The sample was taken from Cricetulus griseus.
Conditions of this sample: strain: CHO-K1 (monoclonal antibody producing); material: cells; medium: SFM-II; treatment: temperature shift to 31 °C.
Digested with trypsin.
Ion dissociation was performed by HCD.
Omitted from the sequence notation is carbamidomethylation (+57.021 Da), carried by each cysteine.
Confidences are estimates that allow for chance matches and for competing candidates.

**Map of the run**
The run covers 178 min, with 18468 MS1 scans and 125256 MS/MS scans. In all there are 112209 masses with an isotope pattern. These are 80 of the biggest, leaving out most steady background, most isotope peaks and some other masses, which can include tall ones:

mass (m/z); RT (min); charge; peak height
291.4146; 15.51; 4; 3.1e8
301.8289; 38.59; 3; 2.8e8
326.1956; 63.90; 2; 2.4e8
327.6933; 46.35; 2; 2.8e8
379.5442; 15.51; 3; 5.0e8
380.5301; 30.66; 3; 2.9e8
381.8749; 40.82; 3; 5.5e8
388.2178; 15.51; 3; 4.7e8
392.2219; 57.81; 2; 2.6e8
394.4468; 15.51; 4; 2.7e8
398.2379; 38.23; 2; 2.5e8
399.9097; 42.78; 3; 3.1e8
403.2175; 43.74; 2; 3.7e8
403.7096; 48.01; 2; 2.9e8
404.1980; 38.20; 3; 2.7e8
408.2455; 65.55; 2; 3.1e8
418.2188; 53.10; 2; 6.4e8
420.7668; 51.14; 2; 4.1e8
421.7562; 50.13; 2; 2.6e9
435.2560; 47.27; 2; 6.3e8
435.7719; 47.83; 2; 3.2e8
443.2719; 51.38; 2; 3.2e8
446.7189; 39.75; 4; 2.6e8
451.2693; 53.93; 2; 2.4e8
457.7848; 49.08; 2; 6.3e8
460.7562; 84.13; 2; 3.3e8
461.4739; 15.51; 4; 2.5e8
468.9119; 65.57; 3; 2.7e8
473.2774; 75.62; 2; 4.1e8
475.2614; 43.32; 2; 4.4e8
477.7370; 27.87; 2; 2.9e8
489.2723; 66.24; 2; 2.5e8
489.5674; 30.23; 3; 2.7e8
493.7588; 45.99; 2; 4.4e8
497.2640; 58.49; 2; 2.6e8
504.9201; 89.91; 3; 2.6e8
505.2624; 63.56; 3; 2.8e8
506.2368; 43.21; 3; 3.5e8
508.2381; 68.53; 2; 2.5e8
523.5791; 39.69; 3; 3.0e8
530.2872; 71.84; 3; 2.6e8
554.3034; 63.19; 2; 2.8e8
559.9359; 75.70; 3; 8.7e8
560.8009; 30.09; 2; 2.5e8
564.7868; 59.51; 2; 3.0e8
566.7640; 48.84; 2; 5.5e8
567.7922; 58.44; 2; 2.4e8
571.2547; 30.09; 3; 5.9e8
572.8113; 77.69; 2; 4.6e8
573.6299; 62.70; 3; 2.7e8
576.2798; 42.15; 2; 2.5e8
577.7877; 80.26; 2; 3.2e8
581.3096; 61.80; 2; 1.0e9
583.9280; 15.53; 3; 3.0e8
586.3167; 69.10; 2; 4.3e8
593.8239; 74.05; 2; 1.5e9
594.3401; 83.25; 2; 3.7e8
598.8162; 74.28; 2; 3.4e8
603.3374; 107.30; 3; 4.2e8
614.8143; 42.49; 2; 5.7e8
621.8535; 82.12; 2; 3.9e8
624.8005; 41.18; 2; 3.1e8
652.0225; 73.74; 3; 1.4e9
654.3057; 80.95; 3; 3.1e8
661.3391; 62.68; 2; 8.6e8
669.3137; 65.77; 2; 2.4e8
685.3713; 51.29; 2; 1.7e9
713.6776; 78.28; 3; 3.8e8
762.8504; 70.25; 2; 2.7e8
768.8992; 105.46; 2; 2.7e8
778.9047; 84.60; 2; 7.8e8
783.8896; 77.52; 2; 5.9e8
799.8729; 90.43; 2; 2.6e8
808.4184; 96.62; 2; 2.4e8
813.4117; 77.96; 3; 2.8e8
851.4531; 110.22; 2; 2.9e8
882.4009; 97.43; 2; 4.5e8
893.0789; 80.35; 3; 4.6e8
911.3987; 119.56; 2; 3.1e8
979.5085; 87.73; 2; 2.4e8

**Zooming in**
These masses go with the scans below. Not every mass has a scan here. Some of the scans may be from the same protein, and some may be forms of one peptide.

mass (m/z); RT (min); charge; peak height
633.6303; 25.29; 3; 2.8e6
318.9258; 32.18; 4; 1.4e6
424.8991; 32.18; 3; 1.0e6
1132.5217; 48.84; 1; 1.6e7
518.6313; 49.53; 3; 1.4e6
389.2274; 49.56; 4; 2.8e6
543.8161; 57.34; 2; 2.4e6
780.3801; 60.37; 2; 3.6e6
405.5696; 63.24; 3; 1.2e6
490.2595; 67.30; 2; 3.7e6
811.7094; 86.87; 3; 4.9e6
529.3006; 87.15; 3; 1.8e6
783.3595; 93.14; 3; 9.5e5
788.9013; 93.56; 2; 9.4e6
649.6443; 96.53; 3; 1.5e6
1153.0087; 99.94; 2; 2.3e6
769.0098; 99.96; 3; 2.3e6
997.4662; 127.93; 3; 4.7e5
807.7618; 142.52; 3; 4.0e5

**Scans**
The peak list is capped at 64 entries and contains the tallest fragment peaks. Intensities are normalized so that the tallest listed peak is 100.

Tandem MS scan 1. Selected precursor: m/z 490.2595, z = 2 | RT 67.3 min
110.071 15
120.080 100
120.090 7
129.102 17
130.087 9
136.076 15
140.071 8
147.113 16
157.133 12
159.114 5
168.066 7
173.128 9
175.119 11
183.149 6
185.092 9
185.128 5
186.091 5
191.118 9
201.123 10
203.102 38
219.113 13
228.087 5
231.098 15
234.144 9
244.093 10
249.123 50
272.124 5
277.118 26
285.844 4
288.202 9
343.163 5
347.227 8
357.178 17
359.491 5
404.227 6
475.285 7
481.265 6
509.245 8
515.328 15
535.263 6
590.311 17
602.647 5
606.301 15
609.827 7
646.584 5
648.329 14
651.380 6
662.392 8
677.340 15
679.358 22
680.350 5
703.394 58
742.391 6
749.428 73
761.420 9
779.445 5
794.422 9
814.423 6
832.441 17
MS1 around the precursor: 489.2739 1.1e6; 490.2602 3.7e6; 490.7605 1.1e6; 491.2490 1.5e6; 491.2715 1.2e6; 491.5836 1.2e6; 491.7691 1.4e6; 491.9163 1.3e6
Assignments: {"147.11": "y1", "234.14": "y2", "347.23": "y3", "475.29": "y4", "590.31": "y5", "703.39": "y6", "832.44": "y7", "277.12": "b2", "129.10": "y1-18", "130.09": "y1-17", "814.42": "y7-18", "249.12": "a2", "357.18": "internal-IDQ", "120.08": "Imm-F"}
Proposed peptides: {"FEIDQLSK": "90%"}
From: Kinesin-like protein KIF15 (Kif15, A0A8C2QL71)

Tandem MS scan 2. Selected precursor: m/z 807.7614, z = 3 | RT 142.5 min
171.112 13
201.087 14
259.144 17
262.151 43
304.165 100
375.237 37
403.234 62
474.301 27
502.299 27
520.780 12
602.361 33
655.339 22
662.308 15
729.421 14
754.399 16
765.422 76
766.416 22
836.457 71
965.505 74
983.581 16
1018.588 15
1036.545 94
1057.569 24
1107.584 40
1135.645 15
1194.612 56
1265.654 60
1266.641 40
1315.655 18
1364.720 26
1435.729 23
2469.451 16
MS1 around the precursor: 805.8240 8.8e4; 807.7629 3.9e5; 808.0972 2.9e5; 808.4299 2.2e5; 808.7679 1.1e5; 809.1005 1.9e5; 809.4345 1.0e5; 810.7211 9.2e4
Assignments: {"262.15": "y2", "375.24": "y3", "474.30": "y4", "602.36": "y5", "765.42": "y6", "836.46": "y7", "965.51": "y8", "1036.55": "y9", "1107.58": "y10", "1194.61": "y11", "1265.65": "y12", "1364.72": "y13", "1435.73": "y14", "304.17": "b3", "403.23": "b4", "502.30": "b5", "729.42": "b8", "1057.57": "b11", "171.11": "internal-AV", "201.09": "internal-AE"}
Proposed peptides: {"GVFVVGAVEQAVASAAEAYQVLSR": "99%"}
From: Kinesin-like protein KIF15 (Kif15, A0A8C2QL71)

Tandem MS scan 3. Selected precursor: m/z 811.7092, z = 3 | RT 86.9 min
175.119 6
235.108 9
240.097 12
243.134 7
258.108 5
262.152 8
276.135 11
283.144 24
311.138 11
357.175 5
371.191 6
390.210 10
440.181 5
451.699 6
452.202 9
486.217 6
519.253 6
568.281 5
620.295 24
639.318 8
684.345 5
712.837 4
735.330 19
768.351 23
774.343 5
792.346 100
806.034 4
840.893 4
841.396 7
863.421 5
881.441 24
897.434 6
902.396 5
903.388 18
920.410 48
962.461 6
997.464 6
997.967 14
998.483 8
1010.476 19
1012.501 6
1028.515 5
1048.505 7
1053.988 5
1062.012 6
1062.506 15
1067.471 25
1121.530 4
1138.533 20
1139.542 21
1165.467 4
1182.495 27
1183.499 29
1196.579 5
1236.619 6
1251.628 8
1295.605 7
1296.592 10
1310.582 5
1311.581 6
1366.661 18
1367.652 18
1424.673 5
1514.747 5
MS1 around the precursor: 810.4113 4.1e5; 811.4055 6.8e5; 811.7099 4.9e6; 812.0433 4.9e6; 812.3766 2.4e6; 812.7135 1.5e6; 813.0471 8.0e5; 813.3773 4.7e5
Assignments: {"175.12": "y1", "262.15": "y2", "390.21": "y3", "519.25": "y4", "620.30": "y5", "735.33": "y6", "792.35": "y7", "920.41": "y8", "1067.47": "y9", "1182.50": "y10", "1295.61": "y11", "997.97": "y17^2", "568.28": "b4", "639.32": "b5", "768.35": "b6", "881.44": "b7", "1010.48": "b8", "1138.53": "b9", "1251.63": "b10", "1366.66": "b11", "774.34": "y7-18", "902.40": "y8-18", "903.39": "y8-17", "451.70": "y8-18^2", "452.20": "y8-17^2", "1165.47": "y10-17", "863.42": "b7-18", "1121.53": "b9-17", "840.89": "b14-18^2", "841.40": "b14-17^2", "806.03": "p-17^3", "240.10": "internal-EQ-18", "243.13": "internal-EL", "258.11": "internal-EQ", "276.14": "internal-FQ", "283.14": "internal-FY-28", "311.14": "internal-FY", "357.18": "internal-QLD", "371.19": "internal-LEQ", "440.18": "internal-FYE", "486.22": "internal-EQLD", "1139.54": "b9 13C", "1183.50": "y10 13C"}
Proposed peptides: {"KFYEAELEQLDFQGDTEQSR": "99%"}
From: Serpin B6 (LOC100760352, A0A8C2M7B0)

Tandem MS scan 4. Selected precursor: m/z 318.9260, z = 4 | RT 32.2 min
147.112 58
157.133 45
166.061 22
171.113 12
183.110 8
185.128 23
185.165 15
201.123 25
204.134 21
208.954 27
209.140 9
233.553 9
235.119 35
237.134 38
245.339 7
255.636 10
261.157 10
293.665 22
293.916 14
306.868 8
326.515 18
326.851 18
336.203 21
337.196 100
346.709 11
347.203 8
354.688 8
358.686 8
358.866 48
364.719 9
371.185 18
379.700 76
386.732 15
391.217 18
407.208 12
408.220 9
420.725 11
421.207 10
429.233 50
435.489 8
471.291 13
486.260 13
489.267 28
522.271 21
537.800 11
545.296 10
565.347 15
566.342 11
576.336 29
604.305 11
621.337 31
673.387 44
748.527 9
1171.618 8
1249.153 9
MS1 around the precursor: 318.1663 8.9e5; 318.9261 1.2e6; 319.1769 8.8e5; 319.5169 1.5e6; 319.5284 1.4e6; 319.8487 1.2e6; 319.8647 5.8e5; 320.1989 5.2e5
Assignments: {"147.11": "y1", "565.35": "y5", "347.20": "y6^2", "489.27": "y8^2", "326.52": "y8^3", "537.80": "y9^2", "358.87": "y9^3", "1171.62": "y10", "391.22": "y10^3", "293.67": "y10^4", "201.12": "y2-17", "171.11": "a2", "293.92": "y10^4 13C", "326.85": "y8^3 13C"}
Proposed peptides: {"TPPHFQPHLAK": "95%"}
From: Kinesin-like protein KIF15 (Kif15, A0A8C2QL71)

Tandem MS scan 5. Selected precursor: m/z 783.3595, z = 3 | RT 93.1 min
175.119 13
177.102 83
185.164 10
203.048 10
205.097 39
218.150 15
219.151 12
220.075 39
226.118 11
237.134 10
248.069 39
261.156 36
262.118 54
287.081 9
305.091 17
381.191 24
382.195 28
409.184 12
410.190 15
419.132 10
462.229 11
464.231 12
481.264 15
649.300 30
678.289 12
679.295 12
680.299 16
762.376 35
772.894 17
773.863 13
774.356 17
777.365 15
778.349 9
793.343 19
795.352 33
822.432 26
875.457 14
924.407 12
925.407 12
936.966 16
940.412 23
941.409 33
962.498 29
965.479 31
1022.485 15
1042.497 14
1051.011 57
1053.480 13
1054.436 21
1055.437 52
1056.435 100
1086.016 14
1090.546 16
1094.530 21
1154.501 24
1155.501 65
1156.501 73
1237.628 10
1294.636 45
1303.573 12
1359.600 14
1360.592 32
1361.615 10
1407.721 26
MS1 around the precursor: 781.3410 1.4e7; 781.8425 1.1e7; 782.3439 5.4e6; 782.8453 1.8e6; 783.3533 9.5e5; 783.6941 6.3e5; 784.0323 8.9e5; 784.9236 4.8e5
Assignments: {"261.16": "y2", "649.30": "y5", "762.38": "y6", "875.46": "y7", "962.50": "y8", "1090.55": "y9", "1237.63": "y10", "1294.64": "y11", "1407.72": "y12", "772.89": "y13^2", "822.43": "y14^2", "936.97": "y17^2", "965.48": "y18^2", "1022.49": "y19^2", "1051.01": "y20^2", "1094.53": "y21^2", "248.07": "b2", "305.09": "b3", "419.13": "b4", "1054.44": "b11", "1042.50": "y20-17^2", "1086.02": "y21-17^2", "287.08": "b3-18", "220.08": "a2", "777.37": "p-18^3", "409.18": "internal-GDVH"}
Proposed peptides: {"CSGNGGGDVHLGFQSLLCEVNK": "99%"}
From: Serpin B6 (LOC100760352, A0A8C2M7B0)

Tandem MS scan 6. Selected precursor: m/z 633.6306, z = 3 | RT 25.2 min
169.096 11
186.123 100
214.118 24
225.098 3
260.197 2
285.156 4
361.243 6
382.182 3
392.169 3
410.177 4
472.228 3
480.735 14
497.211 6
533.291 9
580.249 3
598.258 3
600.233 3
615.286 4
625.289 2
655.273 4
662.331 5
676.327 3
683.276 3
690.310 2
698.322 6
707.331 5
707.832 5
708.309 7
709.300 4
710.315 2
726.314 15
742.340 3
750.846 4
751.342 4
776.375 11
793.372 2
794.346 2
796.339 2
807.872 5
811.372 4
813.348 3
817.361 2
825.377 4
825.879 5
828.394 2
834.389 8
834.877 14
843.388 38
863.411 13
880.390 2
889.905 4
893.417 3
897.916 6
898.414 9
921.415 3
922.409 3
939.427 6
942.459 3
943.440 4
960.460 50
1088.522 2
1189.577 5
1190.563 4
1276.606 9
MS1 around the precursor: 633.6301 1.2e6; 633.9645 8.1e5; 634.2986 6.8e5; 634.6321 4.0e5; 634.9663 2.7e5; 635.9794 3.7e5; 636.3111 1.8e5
Assignments: {"260.20": "y2", "361.24": "y3", "533.29": "y5", "662.33": "y6", "776.38": "y7", "863.41": "y8", "960.46": "y9", "480.74": "y9^2", "1088.52": "y10", "1189.58": "y11", "1276.61": "y12", "707.33": "y13^2", "750.85": "y14^2", "807.87": "y15^2", "843.39": "y16^2", "214.12": "b2", "285.16": "b3", "710.32": "b7", "811.37": "b8", "939.43": "b9", "942.46": "y9-18", "943.44": "y9-17", "472.23": "y9-17^2", "698.32": "y13-18^2", "742.34": "y14-17^2", "834.39": "y16-18^2", "834.88": "y16-17^2", "794.35": "b8-17", "921.42": "b9-18", "922.41": "b9-17", "186.12": "a2", "225.10": "internal-SH", "410.18": "internal-ANSH", "707.83": "y13^2 13C", "751.34": "y14^2 13C"}
Proposed peptides: {"NVANSHSTQPSNEGDTIK": "99%"}
From: Kinesin-like protein KIF15 (Kif15, A0A8C2QL71)

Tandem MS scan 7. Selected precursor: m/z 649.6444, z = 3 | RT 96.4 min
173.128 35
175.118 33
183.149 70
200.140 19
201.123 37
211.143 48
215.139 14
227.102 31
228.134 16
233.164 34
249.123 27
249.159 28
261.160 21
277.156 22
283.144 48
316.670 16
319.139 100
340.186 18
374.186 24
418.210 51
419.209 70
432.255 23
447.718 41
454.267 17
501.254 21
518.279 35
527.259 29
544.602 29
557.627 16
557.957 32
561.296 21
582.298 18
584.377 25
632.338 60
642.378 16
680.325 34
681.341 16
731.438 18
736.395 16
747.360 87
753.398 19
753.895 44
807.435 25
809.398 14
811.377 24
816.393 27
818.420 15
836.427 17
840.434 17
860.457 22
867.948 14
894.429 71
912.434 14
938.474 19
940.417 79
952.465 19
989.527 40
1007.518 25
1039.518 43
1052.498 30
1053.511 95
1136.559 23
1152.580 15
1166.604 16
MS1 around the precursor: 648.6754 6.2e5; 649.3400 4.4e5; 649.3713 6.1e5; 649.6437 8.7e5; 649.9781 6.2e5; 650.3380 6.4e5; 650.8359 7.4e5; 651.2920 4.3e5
Assignments: {"175.12": "y1", "432.26": "y3", "561.30": "y4", "632.34": "y5", "316.67": "y5^2", "747.36": "y6", "374.19": "y6^2", "894.43": "y7", "447.72": "y7^2", "1007.52": "y8", "1136.56": "y9", "816.39": "y13^2", "544.60": "y13^3", "680.33": "b6", "811.38": "b7", "940.42": "b8", "1053.51": "b9", "527.26": "b9^2"}
Proposed peptides: {"SDLHNLMELFDAEKER": "99%"}
From: Kinesin-like protein KIF15 (Kif15, A0A8C2QL71)
Likely interfering peptide: IFTMAEVYGIR, charge 2, m/z 650.34; its peaks: b2 261.16, y6 736.40, y7 807.44, y8 938.47, y9 1039.52

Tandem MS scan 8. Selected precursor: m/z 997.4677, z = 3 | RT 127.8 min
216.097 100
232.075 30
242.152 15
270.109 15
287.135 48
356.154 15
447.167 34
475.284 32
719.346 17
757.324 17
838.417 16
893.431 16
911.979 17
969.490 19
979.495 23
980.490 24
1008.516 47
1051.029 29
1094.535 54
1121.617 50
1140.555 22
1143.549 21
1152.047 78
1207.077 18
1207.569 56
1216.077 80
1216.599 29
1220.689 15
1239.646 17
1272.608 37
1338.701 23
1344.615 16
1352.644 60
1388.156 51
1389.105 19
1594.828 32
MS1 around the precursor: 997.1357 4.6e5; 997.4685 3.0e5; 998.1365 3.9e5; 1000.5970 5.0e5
Assignments: {"980.49": "y8", "1239.65": "y10", "1338.70": "y11", "911.98": "y15^2", "969.49": "y16^2", "1051.03": "y17^2", "1094.54": "y18^2", "1152.05": "y19^2", "1216.08": "y20^2", "1272.61": "y21^2", "1352.64": "y22^2", "1388.16": "y23^2", "216.10": "b2", "287.14": "b3", "447.17": "b4", "1143.55": "y19-17^2", "1207.08": "y20-18^2", "1207.57": "y20-17^2", "270.11": "b3-17", "232.08": "internal-AC", "242.15": "internal-IQ"}
Proposed peptides: {"SQACIQDSYDNLQEVMKFEIDQ(deam)LSK": "40%"}
From: Kinesin-like protein KIF15 (Kif15, A0A8C2QL71), if the peptide is right

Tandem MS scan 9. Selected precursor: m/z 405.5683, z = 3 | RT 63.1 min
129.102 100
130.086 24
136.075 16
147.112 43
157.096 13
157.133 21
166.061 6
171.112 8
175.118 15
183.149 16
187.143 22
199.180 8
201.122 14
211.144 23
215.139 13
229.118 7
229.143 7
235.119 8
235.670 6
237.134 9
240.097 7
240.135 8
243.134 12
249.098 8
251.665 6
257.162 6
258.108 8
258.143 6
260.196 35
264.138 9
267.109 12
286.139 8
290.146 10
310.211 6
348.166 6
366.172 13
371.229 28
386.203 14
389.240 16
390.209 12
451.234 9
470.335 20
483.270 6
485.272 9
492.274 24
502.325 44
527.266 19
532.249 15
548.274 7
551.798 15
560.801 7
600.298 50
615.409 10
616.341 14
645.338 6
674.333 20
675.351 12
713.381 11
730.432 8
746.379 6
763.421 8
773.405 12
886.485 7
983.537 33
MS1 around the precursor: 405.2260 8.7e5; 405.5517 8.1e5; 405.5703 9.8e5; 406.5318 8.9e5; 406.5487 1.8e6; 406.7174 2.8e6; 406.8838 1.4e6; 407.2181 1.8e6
Assignments: {"147.11": "y1", "260.20": "y2", "389.24": "y3", "502.33": "y4", "251.67": "y4^2", "615.41": "y5", "730.43": "y6", "257.16": "b2", "386.20": "b3", "485.27": "b4", "600.30": "b5", "713.38": "b6", "129.10": "y1-18", "130.09": "y1-17", "371.23": "y3-18", "240.14": "b2-17"}
Proposed peptides: {"KQEVDILELK": "99%"}
From: Kinesin-like protein KIF15 (Kif15, A0A8C2QL71)

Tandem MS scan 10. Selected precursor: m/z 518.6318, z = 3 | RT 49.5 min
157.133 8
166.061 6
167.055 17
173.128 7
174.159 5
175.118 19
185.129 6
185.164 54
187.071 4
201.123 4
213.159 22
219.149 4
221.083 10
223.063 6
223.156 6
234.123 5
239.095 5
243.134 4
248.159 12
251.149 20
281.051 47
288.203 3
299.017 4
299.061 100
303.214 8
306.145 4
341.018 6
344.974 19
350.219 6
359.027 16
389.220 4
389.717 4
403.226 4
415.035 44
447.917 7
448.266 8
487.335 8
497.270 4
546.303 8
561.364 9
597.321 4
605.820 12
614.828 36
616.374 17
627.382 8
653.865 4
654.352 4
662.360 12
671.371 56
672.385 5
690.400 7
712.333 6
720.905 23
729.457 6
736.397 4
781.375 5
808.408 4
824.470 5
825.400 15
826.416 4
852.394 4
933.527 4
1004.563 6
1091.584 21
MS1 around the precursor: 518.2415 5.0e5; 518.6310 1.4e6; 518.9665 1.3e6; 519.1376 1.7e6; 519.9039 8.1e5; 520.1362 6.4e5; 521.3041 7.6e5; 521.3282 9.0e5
Assignments: {"248.16": "y2", "561.36": "y5", "690.40": "y6", "933.53": "y8", "1004.56": "y9", "1091.58": "y10", "546.30": "y10^2", "614.83": "y11^2", "671.37": "y12^2", "447.92": "y12^3", "720.91": "y13^2", "213.16": "b2", "736.40": "b7", "497.27": "b9^2", "597.32": "b11^2", "653.87": "b12^2", "672.39": "y6-18", "605.82": "y11-18^2", "662.36": "y12-18^2", "185.16": "a2", "350.22": "internal-VLH"}
Proposed peptides: {"IVLHSADKELSLTK": "99%"}
From: Kinesin-like protein KIF15 (Kif15, A0A8C2QL71)

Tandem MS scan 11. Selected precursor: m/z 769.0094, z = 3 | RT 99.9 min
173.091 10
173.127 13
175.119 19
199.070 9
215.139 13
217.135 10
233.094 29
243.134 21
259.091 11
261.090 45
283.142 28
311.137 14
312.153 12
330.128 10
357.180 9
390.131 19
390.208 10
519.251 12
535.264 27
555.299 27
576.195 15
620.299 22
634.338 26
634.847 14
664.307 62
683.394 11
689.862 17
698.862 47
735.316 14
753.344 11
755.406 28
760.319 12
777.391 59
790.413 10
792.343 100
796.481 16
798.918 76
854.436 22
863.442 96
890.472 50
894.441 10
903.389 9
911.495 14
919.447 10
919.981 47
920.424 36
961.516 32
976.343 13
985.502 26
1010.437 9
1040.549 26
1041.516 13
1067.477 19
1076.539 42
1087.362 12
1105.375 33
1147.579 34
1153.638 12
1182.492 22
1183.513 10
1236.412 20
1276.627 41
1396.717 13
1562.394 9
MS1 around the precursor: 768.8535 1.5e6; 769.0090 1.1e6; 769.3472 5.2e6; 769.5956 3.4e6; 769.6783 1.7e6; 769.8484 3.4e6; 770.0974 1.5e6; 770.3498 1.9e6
Compared with scan 3, this peptide measures about 128.10 Da lighter. Shared peaks include scan 3's y3, y4, y5, y6, y7, y8, y9 and y10. Moved by the same mass: scan 3's b7 to 753.34 (b6 here), b9 to 1010.44 (b8 here).
Assignments: {"175.12": "y1", "390.21": "y3", "519.25": "y4", "620.30": "y5", "735.32": "y6", "792.34": "y7", "920.42": "y8", "1067.48": "y9", "1182.49": "y10", "311.14": "b2", "753.34": "b6", "1010.44": "b8", "903.39": "y8-17", "283.14": "a2", "330.13": "internal-EAE"}
Proposed peptides: {"FYEAELEQLDFQGDTEQSR": "99%"}
From: Serpin B6 (LOC100760352, A0A8C2M7B0)
Likely interfering peptide: ATEDGEEDEEMIESIENLEDLKGHSVR, charge 4, m/z 769.34; its peaks: b2 173.09, y5 555.30, y6 683.39, y7 796.48, y9 1040.55, b10 1105.38, b11 1236.41, y12 1396.72

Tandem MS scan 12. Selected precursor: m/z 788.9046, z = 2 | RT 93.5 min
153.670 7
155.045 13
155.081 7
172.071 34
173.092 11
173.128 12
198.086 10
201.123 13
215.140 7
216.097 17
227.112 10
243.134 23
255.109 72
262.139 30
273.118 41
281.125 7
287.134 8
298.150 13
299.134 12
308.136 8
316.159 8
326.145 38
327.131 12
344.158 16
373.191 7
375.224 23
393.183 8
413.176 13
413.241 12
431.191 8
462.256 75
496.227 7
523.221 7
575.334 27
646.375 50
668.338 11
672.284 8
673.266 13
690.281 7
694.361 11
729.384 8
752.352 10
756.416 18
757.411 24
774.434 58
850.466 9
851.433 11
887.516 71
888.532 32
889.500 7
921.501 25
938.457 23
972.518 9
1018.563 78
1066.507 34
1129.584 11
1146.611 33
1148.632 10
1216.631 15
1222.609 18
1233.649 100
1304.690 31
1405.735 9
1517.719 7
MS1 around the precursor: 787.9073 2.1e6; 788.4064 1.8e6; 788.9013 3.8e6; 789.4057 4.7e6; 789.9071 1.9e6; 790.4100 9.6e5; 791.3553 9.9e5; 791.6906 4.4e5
Assignments: {"262.14": "y2", "375.22": "y3", "462.26": "y4", "575.33": "y5", "646.38": "y6", "774.43": "y7", "887.52": "y8", "1018.56": "y9", "1146.61": "y10", "1233.65": "y11", "1304.69": "y12", "1405.74": "y13", "172.07": "b2", "273.12": "b3", "344.16": "b4", "431.19": "b5", "690.28": "b7", "756.42": "y7-18", "757.41": "y7-17", "1129.58": "y10-17", "1216.63": "y11-17", "694.36": "y13-18^2", "155.05": "b2-17", "255.11": "b3-18", "326.15": "b4-18", "327.13": "b4-17", "413.18": "b5-18", "672.28": "b7-18", "673.27": "b7-17", "316.16": "a4", "155.08": "internal-TA-18", "173.09": "internal-TA", "173.13": "internal-LS-28", "198.09": "internal-NT-18", "201.12": "internal-LS", "216.10": "internal-NT", "287.13": "internal-NTA", "373.19": "internal-QMI"}
Proposed peptides: {"GNTASQMIQALSLDK": "99%"}
From: Serpin B6 (LOC100760352, A0A8C2M7B0)

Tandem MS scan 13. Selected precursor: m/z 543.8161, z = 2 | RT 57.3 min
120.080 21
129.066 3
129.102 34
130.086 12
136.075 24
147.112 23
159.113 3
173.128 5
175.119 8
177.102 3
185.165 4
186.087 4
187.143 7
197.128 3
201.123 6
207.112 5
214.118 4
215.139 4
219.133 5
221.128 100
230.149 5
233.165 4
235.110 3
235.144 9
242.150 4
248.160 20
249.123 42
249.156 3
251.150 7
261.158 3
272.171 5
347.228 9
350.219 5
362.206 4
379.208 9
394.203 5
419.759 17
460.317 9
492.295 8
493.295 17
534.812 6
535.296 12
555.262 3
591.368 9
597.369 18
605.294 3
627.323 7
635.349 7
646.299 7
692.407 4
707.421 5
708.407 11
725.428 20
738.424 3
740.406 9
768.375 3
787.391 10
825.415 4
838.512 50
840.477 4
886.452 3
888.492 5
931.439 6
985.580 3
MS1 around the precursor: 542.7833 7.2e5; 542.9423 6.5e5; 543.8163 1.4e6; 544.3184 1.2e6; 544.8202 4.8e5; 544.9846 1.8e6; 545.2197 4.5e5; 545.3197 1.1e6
Assignments: {"147.11": "y1", "248.16": "y2", "347.23": "y3", "460.32": "y4", "597.37": "y5", "725.43": "y6", "838.51": "y7", "419.76": "y7^2", "985.58": "y8", "493.30": "y8^2", "249.12": "b2", "362.21": "b3", "627.32": "b5", "740.41": "b6", "129.10": "y1-18", "130.09": "y1-17", "230.15": "y2-18", "707.42": "y6-18", "708.41": "y6-17", "221.13": "a2", "534.81": "p-18^2", "173.13": "internal-VT-28", "201.12": "internal-VT", "233.17": "internal-FL-28", "242.15": "internal-LQ", "251.15": "internal-HL", "261.16": "internal-FL", "350.22": "internal-HLV", "379.21": "internal-LQH", "492.30": "internal-LQHL", "120.08": "Imm-F"}
Proposed peptides: {"TFLQHLVTK": "99%"}
From: Kinesin-like protein KIF15 (Kif15, A0A8C2QL71)

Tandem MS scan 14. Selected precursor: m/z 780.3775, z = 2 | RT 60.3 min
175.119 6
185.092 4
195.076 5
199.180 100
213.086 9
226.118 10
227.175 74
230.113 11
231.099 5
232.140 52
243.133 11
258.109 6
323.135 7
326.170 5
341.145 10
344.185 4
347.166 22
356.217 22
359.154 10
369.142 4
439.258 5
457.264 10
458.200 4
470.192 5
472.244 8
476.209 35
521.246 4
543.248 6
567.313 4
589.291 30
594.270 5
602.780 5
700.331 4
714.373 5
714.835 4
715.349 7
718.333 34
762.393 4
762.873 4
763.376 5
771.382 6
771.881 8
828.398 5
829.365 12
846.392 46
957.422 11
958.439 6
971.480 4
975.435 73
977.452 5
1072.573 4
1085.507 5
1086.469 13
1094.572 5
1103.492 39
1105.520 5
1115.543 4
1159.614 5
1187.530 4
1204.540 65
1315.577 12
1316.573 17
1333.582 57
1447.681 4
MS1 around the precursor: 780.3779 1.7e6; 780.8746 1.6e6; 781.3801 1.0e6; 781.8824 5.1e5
Assignments: {"175.12": "y1", "232.14": "y2", "347.17": "y3", "476.21": "y4", "589.29": "y5", "718.33": "y6", "846.39": "y7", "975.44": "y8", "1103.49": "y9", "1204.54": "y10", "602.78": "y10^2", "1333.58": "y11", "227.18": "b2", "356.22": "b3", "457.26": "b4", "458.20": "y4-18", "829.37": "y7-17", "957.42": "y8-18", "1086.47": "y9-17", "543.25": "y9-18^2", "1315.58": "y11-18", "714.84": "y12-18^2", "439.26": "b4-18", "567.31": "b5-18", "199.18": "a2", "213.09": "internal-ET-18", "230.11": "internal-TQ", "231.10": "internal-ET", "243.13": "internal-LE", "258.11": "internal-QE", "341.15": "internal-ETQ-18", "359.15": "internal-ETQ", "1316.57": "y11-18 13C"}
Proposed peptides: {"LLETQEQEIEDGR": "99%"}
From: Kinesin-like protein KIF15 (Kif15, A0A8C2QL71)

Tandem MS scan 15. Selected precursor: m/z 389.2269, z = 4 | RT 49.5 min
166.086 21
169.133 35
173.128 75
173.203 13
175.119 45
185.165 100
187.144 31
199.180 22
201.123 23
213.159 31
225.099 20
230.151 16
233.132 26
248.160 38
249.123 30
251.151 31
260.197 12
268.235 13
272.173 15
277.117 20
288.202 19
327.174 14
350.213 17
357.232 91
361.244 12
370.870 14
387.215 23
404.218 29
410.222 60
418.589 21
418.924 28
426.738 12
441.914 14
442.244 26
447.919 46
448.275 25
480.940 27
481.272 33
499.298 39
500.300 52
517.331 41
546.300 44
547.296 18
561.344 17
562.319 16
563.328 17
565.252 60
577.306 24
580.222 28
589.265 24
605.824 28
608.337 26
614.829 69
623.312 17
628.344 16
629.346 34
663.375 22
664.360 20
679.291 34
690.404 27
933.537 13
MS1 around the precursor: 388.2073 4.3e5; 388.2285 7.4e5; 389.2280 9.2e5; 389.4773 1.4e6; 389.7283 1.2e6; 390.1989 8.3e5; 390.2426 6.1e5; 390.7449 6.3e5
The same neutral mass as scan 10, in a different charge state and at about the same time. Recurring here: that scan's b2, y2, y6, y10^2, y11^2 and y12^3.
Assignments: {"248.16": "y2", "361.24": "y3", "448.28": "y4", "690.40": "y6", "546.30": "y10^2", "614.83": "y11^2", "410.22": "y11^3", "447.92": "y12^3", "480.94": "y13^3", "213.16": "b2", "230.15": "y2-18", "605.82": "y11-18^2", "185.17": "a2", "481.27": "y13^3 13C"}
Proposed peptides: {"IVLHSADKELSLTK": "99%"}
From: Kinesin-like protein KIF15 (Kif15, A0A8C2QL71)

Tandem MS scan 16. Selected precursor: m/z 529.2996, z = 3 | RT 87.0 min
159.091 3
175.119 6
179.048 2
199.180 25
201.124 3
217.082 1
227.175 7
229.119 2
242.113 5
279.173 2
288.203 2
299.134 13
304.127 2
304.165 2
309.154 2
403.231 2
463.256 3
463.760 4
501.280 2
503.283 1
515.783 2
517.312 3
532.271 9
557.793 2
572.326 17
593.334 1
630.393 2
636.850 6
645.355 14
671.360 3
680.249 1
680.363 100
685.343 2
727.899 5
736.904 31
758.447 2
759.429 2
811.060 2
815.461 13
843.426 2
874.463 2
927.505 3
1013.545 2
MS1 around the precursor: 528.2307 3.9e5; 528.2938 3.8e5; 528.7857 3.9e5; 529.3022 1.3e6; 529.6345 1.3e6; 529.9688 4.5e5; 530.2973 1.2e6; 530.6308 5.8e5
Assignments: {"175.12": "y1", "288.20": "y2", "517.31": "y4", "630.39": "y5", "759.43": "y6", "874.46": "y7", "515.78": "y8^2", "572.33": "y9^2", "636.85": "y10^2", "680.36": "y11^2", "736.90": "y12^2", "227.18": "b2", "1013.55": "y8-17", "671.36": "y11-18^2", "727.90": "y12-18^2", "199.18": "a2", "201.12": "internal-LS", "217.08": "internal-SE"}
Proposed peptides: {"LLSELRDEIQTLR": "99%"}
From: Kinesin-like protein KIF15 (Kif15, A0A8C2QL71)

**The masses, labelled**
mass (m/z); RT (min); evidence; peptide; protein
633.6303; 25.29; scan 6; NVANSHSTQPSNEGDTIK; Kif15
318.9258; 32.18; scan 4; TPPHFQPHLAK; Kif15
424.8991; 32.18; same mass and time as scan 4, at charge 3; TPPHFQPHLAK; Kif15
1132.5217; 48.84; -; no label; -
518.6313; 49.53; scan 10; IVLHSADKELSLTK; Kif15
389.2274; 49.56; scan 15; IVLHSADKELSLTK; Kif15
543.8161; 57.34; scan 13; TFLQHLVTK; Kif15
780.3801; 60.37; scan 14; LLETQEQEIEDGR; Kif15
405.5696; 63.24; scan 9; KQEVDILELK; Kif15
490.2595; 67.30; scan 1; FEIDQLSK; Kif15
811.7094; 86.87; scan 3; KFYEAELEQLDFQGDTEQSR; Serpin B6 (A0A8C2M7B0)
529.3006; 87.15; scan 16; LLSELRDEIQTLR; Kif15
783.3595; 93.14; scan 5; CSGNGGGDVHLGFQSLLCEVNK; Serpin B6 (A0A8C2M7B0)
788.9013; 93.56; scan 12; GNTASQMIQALSLDK; Serpin B6 (A0A8C2M7B0)
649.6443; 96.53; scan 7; SDLHNLMELFDAEKER; Kif15
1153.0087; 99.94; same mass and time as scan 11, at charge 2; FYEAELEQLDFQGDTEQSR; Serpin B6 (A0A8C2M7B0)
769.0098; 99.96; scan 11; FYEAELEQLDFQGDTEQSR; Serpin B6 (A0A8C2M7B0)
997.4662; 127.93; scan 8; SQACIQDSYDNLQEVMKFEIDQ(deam)LSK (only a guess); Kif15, if the peptide is right
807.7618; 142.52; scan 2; GVFVVGAVEQAVASAAEAYQVLSR; Kif15

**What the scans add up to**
- Scans 1, 2, 4, 6, 7, 9, 10, 13, 14, 15 and 16: 10 peptides of Kinesin-like protein KIF15 (Kif15, A0A8C2QL71). These scans cover residues 11-28, 194-217, 489-501, 805-818, 876-883, 897-912, 1035-1044, 1144-1167 and 1171-1179 of its 1389 residues. Scan 8 may belong here too.
- Scans 3, 5, 11 and 12: 4 peptides of Serpin B6 (LOC100760352, A0A8C2M7B0). These scans cover residues 68-104 and 135-154 of its 399 residues.